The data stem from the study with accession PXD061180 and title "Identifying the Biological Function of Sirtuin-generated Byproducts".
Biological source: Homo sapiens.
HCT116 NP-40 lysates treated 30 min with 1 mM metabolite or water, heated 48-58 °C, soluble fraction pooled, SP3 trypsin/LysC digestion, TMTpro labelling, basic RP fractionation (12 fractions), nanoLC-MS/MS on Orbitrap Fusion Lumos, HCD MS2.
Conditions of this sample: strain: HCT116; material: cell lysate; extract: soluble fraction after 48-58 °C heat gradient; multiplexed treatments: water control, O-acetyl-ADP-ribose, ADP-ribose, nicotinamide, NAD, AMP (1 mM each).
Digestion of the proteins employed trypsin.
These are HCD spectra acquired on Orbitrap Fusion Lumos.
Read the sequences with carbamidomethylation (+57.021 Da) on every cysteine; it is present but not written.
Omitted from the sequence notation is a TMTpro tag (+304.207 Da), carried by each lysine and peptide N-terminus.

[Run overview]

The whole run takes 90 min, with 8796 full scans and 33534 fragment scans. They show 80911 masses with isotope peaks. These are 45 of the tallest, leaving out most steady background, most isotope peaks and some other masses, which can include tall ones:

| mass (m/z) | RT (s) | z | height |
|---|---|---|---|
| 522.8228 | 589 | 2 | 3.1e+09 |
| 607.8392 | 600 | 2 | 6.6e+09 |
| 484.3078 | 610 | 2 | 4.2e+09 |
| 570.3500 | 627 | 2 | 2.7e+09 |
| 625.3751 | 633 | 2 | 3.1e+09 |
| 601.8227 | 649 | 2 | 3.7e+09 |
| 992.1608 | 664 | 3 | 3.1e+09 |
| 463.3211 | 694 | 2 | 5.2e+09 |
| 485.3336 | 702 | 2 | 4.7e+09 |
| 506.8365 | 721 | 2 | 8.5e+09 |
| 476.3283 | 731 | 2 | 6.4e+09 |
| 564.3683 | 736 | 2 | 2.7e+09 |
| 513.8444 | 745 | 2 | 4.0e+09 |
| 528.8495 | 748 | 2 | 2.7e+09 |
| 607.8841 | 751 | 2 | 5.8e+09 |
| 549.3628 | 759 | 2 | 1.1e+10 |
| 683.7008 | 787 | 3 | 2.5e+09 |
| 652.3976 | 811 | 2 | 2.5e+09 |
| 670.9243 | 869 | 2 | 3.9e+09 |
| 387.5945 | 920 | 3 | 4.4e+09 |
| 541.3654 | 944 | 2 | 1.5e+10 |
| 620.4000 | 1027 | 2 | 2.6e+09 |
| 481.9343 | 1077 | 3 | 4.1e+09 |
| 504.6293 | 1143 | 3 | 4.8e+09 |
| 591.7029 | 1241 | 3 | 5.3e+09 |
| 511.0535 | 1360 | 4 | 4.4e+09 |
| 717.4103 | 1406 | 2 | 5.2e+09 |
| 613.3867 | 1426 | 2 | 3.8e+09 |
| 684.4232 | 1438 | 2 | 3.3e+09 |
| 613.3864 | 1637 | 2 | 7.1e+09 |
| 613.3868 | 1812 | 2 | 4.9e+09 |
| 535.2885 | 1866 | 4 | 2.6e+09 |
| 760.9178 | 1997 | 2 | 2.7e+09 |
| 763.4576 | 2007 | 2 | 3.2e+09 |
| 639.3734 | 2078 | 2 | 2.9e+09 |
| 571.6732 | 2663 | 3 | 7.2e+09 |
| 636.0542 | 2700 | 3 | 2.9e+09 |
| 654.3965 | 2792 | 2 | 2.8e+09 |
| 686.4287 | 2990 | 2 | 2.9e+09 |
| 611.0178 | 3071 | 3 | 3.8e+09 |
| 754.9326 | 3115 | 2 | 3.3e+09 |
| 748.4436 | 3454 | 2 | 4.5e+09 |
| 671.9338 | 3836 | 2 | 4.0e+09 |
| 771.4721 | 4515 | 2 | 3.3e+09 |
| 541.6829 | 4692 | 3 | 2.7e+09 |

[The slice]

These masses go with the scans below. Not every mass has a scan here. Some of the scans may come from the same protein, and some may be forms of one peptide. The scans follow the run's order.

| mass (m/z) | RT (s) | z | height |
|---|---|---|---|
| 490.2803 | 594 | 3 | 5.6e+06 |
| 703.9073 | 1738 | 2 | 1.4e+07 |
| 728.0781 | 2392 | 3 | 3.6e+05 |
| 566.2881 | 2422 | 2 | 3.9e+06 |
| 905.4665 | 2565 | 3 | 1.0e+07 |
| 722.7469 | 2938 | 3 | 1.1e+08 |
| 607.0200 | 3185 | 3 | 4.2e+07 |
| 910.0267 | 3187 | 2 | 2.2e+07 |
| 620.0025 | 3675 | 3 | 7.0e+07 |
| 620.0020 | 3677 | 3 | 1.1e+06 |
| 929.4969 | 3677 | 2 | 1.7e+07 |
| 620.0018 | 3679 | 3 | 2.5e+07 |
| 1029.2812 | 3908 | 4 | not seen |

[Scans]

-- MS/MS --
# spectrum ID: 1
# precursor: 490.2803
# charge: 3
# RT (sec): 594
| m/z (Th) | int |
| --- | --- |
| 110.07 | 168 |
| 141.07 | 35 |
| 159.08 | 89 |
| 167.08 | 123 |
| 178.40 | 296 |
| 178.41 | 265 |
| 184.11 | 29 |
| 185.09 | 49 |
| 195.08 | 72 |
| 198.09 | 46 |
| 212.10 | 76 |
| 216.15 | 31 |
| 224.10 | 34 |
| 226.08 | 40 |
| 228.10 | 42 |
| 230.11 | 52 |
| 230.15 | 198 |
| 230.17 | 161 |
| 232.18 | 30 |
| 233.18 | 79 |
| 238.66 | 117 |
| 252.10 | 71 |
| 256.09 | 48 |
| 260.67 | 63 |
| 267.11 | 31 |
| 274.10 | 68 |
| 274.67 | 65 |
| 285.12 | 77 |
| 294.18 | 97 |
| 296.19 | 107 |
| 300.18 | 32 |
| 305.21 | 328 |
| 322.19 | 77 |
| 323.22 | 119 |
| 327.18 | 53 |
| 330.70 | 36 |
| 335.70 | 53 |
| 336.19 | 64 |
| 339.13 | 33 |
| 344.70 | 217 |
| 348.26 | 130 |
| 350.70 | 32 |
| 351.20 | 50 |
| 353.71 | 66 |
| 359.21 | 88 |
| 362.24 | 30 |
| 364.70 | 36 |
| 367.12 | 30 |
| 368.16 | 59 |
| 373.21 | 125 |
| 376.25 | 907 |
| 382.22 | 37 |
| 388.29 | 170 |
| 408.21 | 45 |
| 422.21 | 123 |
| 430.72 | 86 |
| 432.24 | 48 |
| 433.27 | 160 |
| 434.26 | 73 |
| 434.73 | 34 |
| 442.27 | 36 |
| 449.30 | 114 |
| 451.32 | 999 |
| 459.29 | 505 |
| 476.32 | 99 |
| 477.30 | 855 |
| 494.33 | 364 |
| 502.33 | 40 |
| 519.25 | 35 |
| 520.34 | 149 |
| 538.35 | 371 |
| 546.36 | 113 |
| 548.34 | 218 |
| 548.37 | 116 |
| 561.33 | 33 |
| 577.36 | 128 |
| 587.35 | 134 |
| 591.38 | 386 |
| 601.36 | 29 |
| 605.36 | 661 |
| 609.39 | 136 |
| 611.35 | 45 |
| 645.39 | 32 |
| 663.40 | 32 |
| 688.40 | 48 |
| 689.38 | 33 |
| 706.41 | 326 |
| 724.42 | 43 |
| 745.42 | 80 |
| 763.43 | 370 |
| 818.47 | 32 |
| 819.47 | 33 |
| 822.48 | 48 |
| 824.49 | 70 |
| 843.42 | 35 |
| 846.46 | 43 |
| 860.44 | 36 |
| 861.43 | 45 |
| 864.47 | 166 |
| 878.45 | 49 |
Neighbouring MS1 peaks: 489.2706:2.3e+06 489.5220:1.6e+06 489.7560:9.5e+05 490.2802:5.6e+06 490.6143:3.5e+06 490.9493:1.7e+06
First choice: unknown

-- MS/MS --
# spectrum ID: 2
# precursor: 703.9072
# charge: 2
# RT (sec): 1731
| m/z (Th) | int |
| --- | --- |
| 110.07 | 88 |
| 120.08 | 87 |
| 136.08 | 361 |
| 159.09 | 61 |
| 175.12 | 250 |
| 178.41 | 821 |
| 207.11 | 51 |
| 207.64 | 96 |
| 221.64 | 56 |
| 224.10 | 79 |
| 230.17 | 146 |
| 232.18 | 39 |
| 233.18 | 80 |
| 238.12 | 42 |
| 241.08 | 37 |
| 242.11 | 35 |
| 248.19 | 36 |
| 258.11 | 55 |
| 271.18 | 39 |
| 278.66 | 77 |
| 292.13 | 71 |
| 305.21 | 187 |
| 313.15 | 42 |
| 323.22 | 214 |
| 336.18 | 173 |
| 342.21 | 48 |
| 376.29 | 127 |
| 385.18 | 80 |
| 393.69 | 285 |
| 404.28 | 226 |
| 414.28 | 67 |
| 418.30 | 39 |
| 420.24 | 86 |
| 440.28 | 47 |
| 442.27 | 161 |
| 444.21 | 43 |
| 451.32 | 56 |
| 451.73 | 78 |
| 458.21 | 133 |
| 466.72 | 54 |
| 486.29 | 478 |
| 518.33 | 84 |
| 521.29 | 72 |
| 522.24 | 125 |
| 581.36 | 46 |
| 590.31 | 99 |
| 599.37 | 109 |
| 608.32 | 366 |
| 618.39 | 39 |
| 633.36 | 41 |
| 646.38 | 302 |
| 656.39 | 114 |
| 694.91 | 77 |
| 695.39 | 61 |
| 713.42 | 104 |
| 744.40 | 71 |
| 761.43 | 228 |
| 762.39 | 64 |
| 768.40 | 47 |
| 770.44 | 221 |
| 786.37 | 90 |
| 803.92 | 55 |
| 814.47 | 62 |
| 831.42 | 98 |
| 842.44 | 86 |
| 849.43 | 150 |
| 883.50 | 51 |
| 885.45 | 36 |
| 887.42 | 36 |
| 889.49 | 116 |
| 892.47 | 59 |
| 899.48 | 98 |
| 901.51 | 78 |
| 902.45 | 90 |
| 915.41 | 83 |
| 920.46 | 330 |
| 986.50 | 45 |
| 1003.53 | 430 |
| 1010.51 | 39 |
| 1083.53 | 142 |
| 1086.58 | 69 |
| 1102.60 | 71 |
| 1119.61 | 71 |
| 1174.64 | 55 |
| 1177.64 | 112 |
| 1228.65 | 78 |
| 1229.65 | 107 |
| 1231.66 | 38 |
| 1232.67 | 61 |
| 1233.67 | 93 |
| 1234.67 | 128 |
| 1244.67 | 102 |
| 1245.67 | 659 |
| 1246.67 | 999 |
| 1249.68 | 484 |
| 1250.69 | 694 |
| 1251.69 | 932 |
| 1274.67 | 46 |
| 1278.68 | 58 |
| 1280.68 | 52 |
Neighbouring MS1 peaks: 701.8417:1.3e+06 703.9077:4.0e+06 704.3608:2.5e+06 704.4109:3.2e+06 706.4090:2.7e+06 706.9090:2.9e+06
First choice: VNQPASFAIR - 99%
Protein: Filamin-B (FLNB, O75369)
Fragment assignments:
m/z 1003.53: y9
m/z 646.38: b3
m/z 175.12: y1
m/z 761.43: y7
m/z 404.28: b1
m/z 305.21: intact tag
m/z 376.29: a1
m/z 889.49: y8
m/z 120.08: F immonium
m/z 518.33: b2
m/z 901.51: b6
m/z 694.91: p-H2O 2+
m/z 744.40: y7-NH3
m/z 1119.61: b8
m/z 814.47: b5
m/z 695.39: p-NH3 2+
m/z 883.50: b6-H2O
m/z 342.21: y3-NH3
m/z 986.50: y9-NH3
m/z 271.18: y2-NH3
m/z 618.39: a3

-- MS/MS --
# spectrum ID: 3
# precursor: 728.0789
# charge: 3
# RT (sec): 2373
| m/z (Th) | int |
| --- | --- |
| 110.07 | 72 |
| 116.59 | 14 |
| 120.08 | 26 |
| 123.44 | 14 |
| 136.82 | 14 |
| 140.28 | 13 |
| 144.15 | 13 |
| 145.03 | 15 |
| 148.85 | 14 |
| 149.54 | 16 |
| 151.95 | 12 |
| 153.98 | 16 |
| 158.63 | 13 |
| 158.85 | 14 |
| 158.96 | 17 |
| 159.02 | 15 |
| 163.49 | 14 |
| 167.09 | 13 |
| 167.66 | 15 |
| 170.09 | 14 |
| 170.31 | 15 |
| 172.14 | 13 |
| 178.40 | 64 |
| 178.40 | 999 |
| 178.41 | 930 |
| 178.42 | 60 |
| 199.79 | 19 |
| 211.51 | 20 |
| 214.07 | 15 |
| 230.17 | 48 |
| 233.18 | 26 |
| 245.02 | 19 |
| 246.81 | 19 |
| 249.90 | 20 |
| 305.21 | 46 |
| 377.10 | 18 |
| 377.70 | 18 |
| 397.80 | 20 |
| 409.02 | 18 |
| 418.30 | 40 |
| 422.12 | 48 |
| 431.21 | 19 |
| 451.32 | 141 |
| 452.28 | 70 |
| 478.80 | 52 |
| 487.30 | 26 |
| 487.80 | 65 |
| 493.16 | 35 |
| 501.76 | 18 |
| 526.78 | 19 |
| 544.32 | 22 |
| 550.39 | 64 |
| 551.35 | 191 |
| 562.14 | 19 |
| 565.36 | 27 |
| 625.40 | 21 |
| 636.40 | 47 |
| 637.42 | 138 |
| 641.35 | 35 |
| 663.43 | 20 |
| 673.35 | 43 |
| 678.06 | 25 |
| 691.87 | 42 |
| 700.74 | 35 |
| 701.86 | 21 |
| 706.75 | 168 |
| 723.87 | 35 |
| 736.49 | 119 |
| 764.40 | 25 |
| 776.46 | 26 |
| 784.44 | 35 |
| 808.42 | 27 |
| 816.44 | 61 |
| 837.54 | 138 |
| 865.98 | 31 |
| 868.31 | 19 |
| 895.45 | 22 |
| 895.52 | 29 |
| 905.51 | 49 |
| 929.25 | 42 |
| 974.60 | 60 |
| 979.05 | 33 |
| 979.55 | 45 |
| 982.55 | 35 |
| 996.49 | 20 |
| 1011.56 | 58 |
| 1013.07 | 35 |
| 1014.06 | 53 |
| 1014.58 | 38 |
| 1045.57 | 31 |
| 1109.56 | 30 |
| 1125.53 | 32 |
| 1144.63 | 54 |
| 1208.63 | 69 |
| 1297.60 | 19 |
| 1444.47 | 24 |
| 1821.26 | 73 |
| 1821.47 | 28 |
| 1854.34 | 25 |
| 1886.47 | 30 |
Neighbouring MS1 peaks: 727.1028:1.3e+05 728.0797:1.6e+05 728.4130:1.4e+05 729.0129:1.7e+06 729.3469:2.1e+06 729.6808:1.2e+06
First choice: FVPQEM[Oxidation]GVHTVSVK - 99%
Protein: Filamin-B (FLNB, O75369)
Fragment assignments:
m/z 551.35: b2
m/z 706.75: p-CH4SO 3+
m/z 451.32: y1
m/z 837.54: y5
m/z 637.42: y3
m/z 736.49: y4
m/z 110.07: H immonium
m/z 452.28: b1
m/z 1208.63: b8
m/z 487.80: y6 2+
m/z 550.39: y2
m/z 816.44: y12 2+
m/z 974.60: y6
m/z 1144.63: b8-CH4SO
m/z 478.80: y6-H2O 2+
m/z 905.51: b5
m/z 305.21: intact tag
m/z 673.35: b9 2+
m/z 723.87: b10 2+
m/z 784.44: y12-CH4SO 2+
m/z 1045.57: b7-CH4SO
m/z 865.98: y13 2+
m/z 1109.56: b7
m/z 120.08: F immonium
m/z 776.46: b4
m/z 764.40: b11-H2O 2+
Probable co-eluting peptide: SAYDSTMETMNYAQIR/3 at m/z 729.01, with y4 487.30, y7 895.45, y8 996.49, y9 1125.53

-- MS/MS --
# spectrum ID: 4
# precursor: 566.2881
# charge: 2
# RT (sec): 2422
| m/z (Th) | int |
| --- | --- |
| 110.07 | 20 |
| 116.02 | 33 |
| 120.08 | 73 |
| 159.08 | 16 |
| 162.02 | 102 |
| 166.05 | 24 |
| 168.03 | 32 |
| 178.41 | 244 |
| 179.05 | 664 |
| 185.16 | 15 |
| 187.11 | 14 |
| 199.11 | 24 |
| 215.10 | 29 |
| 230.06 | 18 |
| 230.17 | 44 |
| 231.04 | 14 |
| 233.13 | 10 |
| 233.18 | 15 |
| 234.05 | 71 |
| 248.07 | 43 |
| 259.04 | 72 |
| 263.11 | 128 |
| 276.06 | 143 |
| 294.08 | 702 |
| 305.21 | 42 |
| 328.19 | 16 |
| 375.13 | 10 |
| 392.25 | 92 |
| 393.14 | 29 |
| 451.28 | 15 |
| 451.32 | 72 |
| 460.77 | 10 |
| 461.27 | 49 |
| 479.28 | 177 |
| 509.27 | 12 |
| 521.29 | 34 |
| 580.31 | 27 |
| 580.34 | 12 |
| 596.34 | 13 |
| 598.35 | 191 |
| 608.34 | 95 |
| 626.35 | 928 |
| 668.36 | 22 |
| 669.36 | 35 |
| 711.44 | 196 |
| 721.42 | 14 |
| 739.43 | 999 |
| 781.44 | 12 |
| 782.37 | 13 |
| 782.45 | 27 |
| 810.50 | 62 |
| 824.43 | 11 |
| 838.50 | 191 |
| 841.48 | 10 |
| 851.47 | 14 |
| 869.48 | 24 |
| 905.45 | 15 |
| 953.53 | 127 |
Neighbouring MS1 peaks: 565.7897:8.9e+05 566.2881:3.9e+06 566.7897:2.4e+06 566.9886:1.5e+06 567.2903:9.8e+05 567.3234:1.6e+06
First choice: SSFLVDC - 99%
Protein: Filamin-B (FLNB, O75369)
Fragment assignments:
m/z 739.43: b4
m/z 626.35: b3
m/z 294.08: y2
m/z 179.05: y1
m/z 711.44: a4
m/z 598.35: a3
m/z 838.50: b5
m/z 479.28: b2
m/z 276.06: y2-H2O
m/z 953.53: b6
m/z 608.34: b3-H2O
m/z 392.25: b1
m/z 120.08: F immonium
m/z 810.50: a5
m/z 461.27: b2-H2O
m/z 305.21: intact tag
m/z 393.14: y3
m/z 215.10: int VD
m/z 328.19: int LVD
m/z 451.28: a2
m/z 721.42: b4-H2O
m/z 187.11: int VD-CO
m/z 375.13: y3-H2O

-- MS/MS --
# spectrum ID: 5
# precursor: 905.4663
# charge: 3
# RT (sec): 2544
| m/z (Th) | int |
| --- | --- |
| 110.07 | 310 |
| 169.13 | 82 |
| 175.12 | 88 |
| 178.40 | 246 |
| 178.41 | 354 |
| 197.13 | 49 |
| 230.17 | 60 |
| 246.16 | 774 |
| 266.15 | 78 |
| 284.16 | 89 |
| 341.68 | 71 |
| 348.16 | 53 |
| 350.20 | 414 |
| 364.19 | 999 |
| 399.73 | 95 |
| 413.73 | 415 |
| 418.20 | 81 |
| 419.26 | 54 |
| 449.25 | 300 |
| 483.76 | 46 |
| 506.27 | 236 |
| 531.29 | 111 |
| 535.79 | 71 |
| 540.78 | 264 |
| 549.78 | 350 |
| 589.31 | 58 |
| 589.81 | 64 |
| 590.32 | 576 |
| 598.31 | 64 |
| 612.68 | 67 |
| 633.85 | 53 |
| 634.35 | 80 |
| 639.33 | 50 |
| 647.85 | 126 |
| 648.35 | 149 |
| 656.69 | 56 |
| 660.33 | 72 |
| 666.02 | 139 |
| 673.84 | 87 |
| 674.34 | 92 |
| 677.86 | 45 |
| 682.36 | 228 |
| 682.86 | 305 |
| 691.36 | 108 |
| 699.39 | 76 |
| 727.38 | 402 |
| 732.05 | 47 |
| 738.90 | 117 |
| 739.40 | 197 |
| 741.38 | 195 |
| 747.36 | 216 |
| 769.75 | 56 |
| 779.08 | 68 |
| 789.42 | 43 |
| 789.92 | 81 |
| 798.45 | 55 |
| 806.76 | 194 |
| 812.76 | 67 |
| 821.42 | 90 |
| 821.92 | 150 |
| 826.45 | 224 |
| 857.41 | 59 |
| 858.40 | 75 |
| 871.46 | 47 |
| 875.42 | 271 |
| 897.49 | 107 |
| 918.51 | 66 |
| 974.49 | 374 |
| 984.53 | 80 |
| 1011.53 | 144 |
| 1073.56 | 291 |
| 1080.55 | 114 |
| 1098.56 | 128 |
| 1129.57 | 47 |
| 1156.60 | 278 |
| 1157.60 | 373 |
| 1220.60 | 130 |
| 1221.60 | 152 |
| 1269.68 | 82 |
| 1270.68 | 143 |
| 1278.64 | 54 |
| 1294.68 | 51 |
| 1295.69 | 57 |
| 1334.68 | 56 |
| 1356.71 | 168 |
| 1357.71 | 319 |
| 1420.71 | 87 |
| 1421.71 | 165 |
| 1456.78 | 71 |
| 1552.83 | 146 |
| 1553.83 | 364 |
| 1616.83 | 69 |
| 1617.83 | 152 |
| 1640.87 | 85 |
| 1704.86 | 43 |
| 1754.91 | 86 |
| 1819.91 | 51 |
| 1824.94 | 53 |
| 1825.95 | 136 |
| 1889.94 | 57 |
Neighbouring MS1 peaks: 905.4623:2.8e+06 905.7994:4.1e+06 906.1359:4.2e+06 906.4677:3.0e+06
First choice: NGNHVANSPVSIM[Oxidation]VVQSEIGDAR - 99%
Protein: Filamin-B (FLNB, O75369)
Fragment assignments:
m/z 364.19: b4 2+
m/z 246.16: y2
m/z 590.32: b3
m/z 413.73: b5 2+
m/z 727.38: b4
m/z 974.49: y9
m/z 1157.60: y11-CH4SO isotope
m/z 549.78: b8 2+
m/z 110.07: H immonium
m/z 682.86: b11-H2O 2+ isotope
m/z 449.25: b6 2+
m/z 1073.56: y10
m/z 1156.60: y11-CH4SO
m/z 875.42: y8
m/z 540.78: b8-H2O 2+
m/z 506.27: b7 2+
m/z 682.36: b11-H2O 2+
m/z 826.45: b5
m/z 747.36: y7
m/z 739.40: b12-H2O 2+ isotope
m/z 1356.71: y13-CH4SO
m/z 1221.60: y11 isotope
m/z 821.92: b13 2+ isotope
m/z 648.35: b10 2+ isotope
m/z 1552.83: y15-CH4SO
m/z 1011.53: b7
m/z 1220.60: y11
m/z 1098.56: b8
m/z 647.85: b10 2+
m/z 738.90: b12-H2O 2+
m/z 1080.55: b8-H2O
m/z 531.29: y5
m/z 691.36: b11 2+
m/z 897.49: b6
m/z 821.42: b13 2+
m/z 284.16: int SPV
m/z 175.12: y1
m/z 1420.71: y13
m/z 169.13: int PV-CO
m/z 1269.68: y12-CH4SO
m/z 418.20: y4
m/z 266.15: y5 2+
m/z 699.39: a4
m/z 858.40: y8-NH3
m/z 660.33: y6
m/z 1616.83: y15
m/z 589.81: b9-H2O 2+ isotope
m/z 598.31: b9 2+
m/z 857.41: y8-H2O
m/z 589.31: b9-H2O 2+
m/z 1295.69: b10 isotope
m/z 798.45: a5
m/z 419.26: b1
m/z 1824.94: y18-CH4SO
m/z 348.16: int SIM[Oxidation]
m/z 1294.68: b10
m/z 639.33: b10-NH3 2+
m/z 197.13: int PV

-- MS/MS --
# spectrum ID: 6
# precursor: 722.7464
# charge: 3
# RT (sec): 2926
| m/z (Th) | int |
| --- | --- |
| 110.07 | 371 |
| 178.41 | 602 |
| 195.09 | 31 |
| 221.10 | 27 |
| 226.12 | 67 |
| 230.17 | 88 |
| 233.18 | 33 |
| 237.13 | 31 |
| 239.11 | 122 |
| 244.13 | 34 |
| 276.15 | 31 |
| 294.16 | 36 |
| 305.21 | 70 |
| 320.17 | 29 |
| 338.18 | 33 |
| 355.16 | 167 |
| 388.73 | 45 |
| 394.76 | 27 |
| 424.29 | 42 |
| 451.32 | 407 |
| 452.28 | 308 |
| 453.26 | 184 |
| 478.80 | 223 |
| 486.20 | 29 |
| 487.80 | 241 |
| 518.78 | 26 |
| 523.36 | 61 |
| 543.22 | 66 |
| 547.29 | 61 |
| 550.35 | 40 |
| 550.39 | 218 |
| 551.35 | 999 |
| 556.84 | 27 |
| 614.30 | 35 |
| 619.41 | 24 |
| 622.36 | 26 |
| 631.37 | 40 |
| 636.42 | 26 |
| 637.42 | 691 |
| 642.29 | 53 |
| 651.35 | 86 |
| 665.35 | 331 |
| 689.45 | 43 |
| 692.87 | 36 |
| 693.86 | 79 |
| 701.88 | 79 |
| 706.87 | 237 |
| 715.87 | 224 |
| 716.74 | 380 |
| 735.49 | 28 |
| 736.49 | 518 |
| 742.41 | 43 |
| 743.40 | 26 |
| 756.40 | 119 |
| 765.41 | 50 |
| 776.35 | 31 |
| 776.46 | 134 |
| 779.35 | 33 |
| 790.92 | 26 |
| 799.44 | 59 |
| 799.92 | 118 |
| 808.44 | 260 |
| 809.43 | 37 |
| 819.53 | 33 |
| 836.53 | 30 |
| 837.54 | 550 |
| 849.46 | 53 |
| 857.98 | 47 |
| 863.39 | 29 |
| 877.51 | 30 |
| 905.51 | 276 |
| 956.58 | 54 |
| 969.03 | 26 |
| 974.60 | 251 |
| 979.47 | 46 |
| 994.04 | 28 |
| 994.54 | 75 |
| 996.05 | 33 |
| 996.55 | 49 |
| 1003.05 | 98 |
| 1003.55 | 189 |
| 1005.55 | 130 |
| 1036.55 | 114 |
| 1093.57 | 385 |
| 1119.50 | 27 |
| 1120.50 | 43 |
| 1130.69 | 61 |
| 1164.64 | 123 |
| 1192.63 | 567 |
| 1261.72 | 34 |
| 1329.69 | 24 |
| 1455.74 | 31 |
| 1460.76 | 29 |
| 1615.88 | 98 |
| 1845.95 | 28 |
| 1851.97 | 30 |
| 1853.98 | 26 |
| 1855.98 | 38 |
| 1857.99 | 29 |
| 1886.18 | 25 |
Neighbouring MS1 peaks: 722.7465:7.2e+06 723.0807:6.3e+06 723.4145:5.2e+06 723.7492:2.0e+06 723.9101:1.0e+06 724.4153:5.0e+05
Relative to scan 3, this peptide measures about 16.00 Da lighter. The peaks in common include that scan's b5, y1, y2, y3, y4, y5, y6 and y6 2+. Moved by the same mass, divided by the ion's charge: that scan's b7 to 1093.57, b8 to 1192.63, b9 2+ to 665.35, b10 2+ to 715.87, y12 2+ to 808.44.
First choice: FVPQEMGVHTVSVK - 99%
Protein: Filamin-B (FLNB, O75369)
Fragment assignments:
m/z 551.35: b2
m/z 637.42: y3
m/z 1192.63: b8
m/z 837.54: y5
m/z 736.49: y4
m/z 451.32: y1
m/z 1093.57: b7
m/z 716.74: p-H2O 3+
m/z 110.07: H immonium
m/z 665.35: b9 2+
m/z 452.28: b1
m/z 905.51: b5
m/z 808.44: y12 2+
m/z 974.60: y6
m/z 487.80: y6 2+
m/z 706.87: b10-H2O 2+
m/z 715.87: b10 2+
m/z 478.80: y6-H2O 2+
m/z 550.39: y2
m/z 355.16: int PQE
m/z 776.46: b4
m/z 1164.64: a8
m/z 239.11: int HT
m/z 756.40: b11-H2O 2+
m/z 799.92: b12-H2O 2+
m/z 1036.55: b6
m/z 1615.88: y12
m/z 305.21: intact tag
m/z 226.12: int PQ
m/z 543.22: int PQEMG
m/z 523.36: a2
m/z 1130.69: y8
m/z 799.44: y12-H2O 2+
m/z 956.58: y6-H2O
m/z 642.29: int PQEMGV
m/z 849.46: b13-H2O 2+
m/z 765.41: b11 2+
m/z 857.98: y13 2+
m/z 424.29: a1
m/z 631.37: y9 2+
m/z 294.16: int GVH
m/z 1261.72: y9
m/z 819.53: y5-H2O
m/z 338.18: int VHT
m/z 237.13: int VH
m/z 877.51: a5
m/z 486.20: int PQEM
m/z 320.17: int VHT-H2O
m/z 221.10: int HT-H2O
m/z 556.84: y8-H2O 2+
m/z 622.36: y9-H2O 2+
m/z 619.41: y3-H2O
m/z 1329.69: b9

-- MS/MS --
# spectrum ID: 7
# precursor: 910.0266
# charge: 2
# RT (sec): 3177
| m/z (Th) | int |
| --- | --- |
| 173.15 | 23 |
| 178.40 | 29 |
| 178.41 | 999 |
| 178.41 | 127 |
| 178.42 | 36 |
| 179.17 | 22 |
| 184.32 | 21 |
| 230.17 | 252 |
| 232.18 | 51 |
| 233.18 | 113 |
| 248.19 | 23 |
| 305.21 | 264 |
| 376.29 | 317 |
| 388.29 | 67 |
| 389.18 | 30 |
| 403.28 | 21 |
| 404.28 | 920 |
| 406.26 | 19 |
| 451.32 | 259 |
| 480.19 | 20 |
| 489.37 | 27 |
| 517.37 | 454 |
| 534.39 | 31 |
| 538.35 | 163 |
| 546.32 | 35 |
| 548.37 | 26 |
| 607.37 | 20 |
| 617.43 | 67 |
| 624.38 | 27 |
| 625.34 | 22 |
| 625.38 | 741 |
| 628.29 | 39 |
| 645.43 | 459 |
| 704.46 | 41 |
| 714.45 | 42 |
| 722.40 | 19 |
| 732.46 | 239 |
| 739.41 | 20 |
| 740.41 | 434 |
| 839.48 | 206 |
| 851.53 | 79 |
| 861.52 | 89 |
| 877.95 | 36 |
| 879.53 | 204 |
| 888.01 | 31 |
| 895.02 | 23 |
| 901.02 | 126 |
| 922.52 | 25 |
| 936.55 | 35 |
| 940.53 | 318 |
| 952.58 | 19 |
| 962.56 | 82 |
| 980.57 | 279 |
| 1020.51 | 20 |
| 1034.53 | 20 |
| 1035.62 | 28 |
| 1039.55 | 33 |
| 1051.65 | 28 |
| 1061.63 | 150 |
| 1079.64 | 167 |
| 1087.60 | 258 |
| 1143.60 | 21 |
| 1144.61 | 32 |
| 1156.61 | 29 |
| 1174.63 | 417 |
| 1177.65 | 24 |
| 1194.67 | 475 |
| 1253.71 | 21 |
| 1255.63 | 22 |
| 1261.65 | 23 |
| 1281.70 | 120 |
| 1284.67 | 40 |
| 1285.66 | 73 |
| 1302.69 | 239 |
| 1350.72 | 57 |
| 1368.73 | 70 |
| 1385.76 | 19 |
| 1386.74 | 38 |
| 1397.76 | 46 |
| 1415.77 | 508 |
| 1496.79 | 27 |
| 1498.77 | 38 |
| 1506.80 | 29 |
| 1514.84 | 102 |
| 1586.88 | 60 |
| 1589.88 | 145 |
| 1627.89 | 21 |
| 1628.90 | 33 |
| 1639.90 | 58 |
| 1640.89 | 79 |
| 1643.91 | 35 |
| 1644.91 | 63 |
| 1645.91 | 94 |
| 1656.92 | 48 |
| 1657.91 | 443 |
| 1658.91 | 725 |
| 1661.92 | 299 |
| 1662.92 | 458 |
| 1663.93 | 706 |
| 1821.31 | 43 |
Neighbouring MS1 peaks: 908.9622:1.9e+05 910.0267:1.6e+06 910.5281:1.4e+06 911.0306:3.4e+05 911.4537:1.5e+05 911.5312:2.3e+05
First choice: VLQSFTVDSSK - 99%
Protein: Filamin-B (FLNB, O75369)
Fragment assignments:
m/z 404.28: b1
m/z 625.38: y3
m/z 1415.77: y10
m/z 1194.67: b8
m/z 645.43: b3
m/z 517.37: b2
m/z 740.41: y4
m/z 1174.63: y8
m/z 940.53: y6
m/z 376.29: a1
m/z 980.57: b6
m/z 305.21: intact tag
m/z 451.32: y1
m/z 1087.60: y7
m/z 732.46: b4
m/z 1302.69: y9
m/z 839.48: y5
m/z 879.53: b5
m/z 1079.64: b7
m/z 538.35: y2
m/z 1061.63: b7-H2O
m/z 901.02: p-H2O 2+
m/z 1281.70: b9
m/z 861.52: b5-H2O
m/z 962.56: b6-H2O
m/z 851.53: a5
m/z 1285.66: y9-NH3
m/z 1368.73: b10
m/z 617.43: a3
m/z 1350.72: b10-H2O
m/z 1397.76: y10-H2O
m/z 714.45: b4-H2O
m/z 704.46: a4
m/z 1284.67: y9-H2O
m/z 1156.61: y8-H2O
m/z 1051.65: a7
m/z 489.37: a2
m/z 922.52: y6-H2O
m/z 1177.65: b8-NH3
m/z 1253.71: a9
m/z 607.37: y3-H2O
m/z 952.58: a6
m/z 722.40: y4-H2O

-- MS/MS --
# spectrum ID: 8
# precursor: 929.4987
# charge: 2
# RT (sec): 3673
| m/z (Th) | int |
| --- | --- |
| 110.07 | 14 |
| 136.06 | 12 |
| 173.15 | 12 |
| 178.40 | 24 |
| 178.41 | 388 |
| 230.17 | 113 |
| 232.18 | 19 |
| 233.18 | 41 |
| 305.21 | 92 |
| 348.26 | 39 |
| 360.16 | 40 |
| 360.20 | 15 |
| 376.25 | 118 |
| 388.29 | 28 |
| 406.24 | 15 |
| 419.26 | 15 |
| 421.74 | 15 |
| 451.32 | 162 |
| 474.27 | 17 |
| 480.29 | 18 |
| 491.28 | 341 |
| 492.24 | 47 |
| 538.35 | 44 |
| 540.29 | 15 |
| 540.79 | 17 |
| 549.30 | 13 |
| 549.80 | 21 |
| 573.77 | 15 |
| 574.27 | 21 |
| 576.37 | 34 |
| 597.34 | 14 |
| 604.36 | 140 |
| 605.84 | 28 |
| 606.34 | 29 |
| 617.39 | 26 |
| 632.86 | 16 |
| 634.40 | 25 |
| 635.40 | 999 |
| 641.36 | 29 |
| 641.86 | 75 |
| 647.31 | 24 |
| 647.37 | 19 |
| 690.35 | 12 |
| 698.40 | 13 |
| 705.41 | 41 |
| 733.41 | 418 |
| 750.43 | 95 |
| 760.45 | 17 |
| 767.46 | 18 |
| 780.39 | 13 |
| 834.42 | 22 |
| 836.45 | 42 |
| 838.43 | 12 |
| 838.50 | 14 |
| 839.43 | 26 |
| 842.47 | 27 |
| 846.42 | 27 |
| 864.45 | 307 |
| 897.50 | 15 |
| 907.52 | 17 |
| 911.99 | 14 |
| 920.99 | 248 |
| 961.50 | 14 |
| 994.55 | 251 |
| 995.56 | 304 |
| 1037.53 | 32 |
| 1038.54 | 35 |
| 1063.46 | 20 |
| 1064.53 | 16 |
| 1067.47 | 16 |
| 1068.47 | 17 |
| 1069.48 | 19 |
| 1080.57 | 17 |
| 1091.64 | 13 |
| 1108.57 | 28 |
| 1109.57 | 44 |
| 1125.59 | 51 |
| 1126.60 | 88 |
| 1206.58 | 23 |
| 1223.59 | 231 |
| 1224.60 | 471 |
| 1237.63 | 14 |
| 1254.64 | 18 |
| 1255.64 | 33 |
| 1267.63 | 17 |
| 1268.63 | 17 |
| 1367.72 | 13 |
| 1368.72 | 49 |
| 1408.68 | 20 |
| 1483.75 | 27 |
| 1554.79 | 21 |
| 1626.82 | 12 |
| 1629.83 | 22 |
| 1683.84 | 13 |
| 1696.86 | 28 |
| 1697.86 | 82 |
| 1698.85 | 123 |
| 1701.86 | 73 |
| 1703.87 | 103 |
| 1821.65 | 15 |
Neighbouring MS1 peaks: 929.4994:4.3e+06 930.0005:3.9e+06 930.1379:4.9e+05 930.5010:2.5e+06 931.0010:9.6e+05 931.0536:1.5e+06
First choice: ADIEMPFDPSK - 99%
Protein: Filamin-B (FLNB, O75369)
Fragment assignments:
m/z 635.40: y3
m/z 733.41: b4
m/z 491.28: b2
m/z 864.45: b5
m/z 995.56: y6 isotope
m/z 994.55: y6
m/z 920.99: p-NH3 2+
m/z 1223.59: b8
m/z 451.32: y1
m/z 604.36: b3
m/z 376.25: b1
m/z 750.43: y4
m/z 305.21: intact tag
m/z 1125.59: y7
m/z 538.35: y2
m/z 836.45: a5
m/z 705.41: a4
m/z 360.16: int PFD
m/z 348.26: a1
m/z 576.37: a3
m/z 1108.57: b7
m/z 617.39: y3-H2O
m/z 1254.64: y8
m/z 1080.57: a7
m/z 897.50: y5
m/z 961.50: b6
m/z 1367.72: y9

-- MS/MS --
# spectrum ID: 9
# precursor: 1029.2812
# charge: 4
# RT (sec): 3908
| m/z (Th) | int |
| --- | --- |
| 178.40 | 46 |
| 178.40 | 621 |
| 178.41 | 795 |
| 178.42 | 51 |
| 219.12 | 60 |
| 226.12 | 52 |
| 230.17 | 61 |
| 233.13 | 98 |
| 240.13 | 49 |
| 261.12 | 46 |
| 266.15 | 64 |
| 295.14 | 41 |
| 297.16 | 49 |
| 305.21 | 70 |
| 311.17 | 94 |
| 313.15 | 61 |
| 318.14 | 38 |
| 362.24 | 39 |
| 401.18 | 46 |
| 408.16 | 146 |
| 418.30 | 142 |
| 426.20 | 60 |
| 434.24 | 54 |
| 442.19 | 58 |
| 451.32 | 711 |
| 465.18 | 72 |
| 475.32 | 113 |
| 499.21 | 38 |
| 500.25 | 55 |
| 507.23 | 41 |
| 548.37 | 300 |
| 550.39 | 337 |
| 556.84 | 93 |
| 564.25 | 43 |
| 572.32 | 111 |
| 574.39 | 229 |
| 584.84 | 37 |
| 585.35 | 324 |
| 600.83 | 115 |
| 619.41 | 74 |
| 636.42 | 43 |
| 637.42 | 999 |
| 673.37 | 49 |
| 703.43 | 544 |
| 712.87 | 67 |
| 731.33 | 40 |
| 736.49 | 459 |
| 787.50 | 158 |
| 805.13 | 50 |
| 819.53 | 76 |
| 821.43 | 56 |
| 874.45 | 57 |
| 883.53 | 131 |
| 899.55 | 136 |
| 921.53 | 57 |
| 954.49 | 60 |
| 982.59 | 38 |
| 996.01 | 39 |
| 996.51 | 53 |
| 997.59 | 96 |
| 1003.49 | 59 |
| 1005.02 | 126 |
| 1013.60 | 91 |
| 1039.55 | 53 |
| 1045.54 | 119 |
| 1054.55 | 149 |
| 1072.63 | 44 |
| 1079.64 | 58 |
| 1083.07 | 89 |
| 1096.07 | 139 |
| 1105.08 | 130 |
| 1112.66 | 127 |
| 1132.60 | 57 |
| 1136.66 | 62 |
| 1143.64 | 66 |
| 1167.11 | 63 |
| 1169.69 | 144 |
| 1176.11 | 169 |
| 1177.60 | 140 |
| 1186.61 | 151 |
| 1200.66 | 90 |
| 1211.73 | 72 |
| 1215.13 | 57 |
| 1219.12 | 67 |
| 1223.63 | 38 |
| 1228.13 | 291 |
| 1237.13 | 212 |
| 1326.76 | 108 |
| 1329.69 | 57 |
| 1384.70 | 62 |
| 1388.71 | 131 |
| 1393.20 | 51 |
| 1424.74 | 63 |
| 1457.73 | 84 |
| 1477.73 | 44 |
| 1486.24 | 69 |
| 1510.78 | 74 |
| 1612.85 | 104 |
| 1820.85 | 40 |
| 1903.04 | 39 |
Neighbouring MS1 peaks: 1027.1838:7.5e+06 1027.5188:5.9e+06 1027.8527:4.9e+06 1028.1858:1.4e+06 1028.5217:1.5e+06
First choice: GLVEPVNVVDNGDGTHTVTYTPSQEGPYM[Oxidation]VSVK - 99%
Protein: Filamin-B (FLNB, O75369)
Fragment assignments:
m/z 637.42: y3
m/z 451.32: y1
m/z 703.43: b4
m/z 736.49: y4
m/z 550.39: y2
m/z 1228.13: b21-H2O 2+
m/z 574.39: b3
m/z 1237.13: b21 2+
m/z 1186.61: b20 2+
m/z 1054.55: b18 2+
m/z 408.16: int PYM[Oxidation]
m/z 1177.60: b20-H2O 2+
m/z 1096.07: b19-H2O 2+
m/z 899.55: b6
m/z 883.53: y5
m/z 1105.08: b19 2+
m/z 1112.66: b8
m/z 1005.02: b17 2+
m/z 1045.54: b18-H2O 2+
m/z 600.83: y8 2+
m/z 475.32: b2
m/z 572.32: y7 2+
m/z 1326.76: b10
m/z 1612.85: b13
m/z 233.13: int PY-CO
m/z 311.17: int PVN
m/z 1013.60: b7
m/z 1200.66: y8
m/z 1457.73: b25 2+
m/z 819.53: y5-CH4SO
m/z 619.41: y3-H2O
m/z 465.18: int GPYM[Oxidation]
m/z 1211.73: b9
m/z 305.21: intact tag
m/z 1486.24: b26 2+
m/z 1143.64: y7
m/z 1136.66: y8-CH4SO
m/z 1384.70: b24-NH3 2+
m/z 313.15: int PSQ
m/z 954.49: b16 2+
m/z 442.19: int PSQE
m/z 1079.64: y7-CH4SO
m/z 821.43: y12 2+
m/z 996.51: b17-NH3 2+
m/z 1393.20: b24 2+
m/z 261.12: int PY
m/z 1477.73: b26-NH3 2+
m/z 507.23: int PYM[Oxidation]V
m/z 295.14: int PSQ-H2O
m/z 996.01: b17-H2O 2+
m/z 362.24: b1
m/z 318.14: int GPY
m/z 499.21: int PSQEG
m/z 982.59: y6-CH4SO

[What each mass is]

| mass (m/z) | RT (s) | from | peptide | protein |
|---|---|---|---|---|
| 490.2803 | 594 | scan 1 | not assigned | - |
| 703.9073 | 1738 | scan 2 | VNQPASFAIR | FLNB |
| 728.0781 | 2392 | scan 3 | FVPQEM[Oxidation]GVHTVSVK | FLNB |
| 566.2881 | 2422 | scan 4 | SSFLVDC | FLNB |
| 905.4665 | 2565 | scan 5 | NGNHVANSPVSIM[Oxidation]VVQSEIGDAR | FLNB |
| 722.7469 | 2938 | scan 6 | FVPQEMGVHTVSVK | FLNB |
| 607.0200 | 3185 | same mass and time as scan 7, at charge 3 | VLQSFTVDSSK | FLNB |
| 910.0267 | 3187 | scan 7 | VLQSFTVDSSK | FLNB |
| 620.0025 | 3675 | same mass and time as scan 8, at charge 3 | ADIEMPFDPSK | FLNB |
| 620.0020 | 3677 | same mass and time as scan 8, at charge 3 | ADIEMPFDPSK | FLNB |
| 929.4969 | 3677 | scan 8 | ADIEMPFDPSK | FLNB |
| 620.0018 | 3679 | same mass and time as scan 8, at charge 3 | ADIEMPFDPSK | FLNB |
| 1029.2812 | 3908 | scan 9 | GLVEPVNVVDNGDGTHTVTYTPSQEGPYM[Oxidation]VSVK | FLNB |

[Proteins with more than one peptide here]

- Scans 2, 3, 4, 5, 6, 7, 8 and 9: 7 peptides of Filamin-B (FLNB, O75369). These scans cover residues 1125-1135, 1439-1449, 1464-1496, 1981-2003, 2157-2170, 2302-2311 and 2531-2537 of its 2602 residues.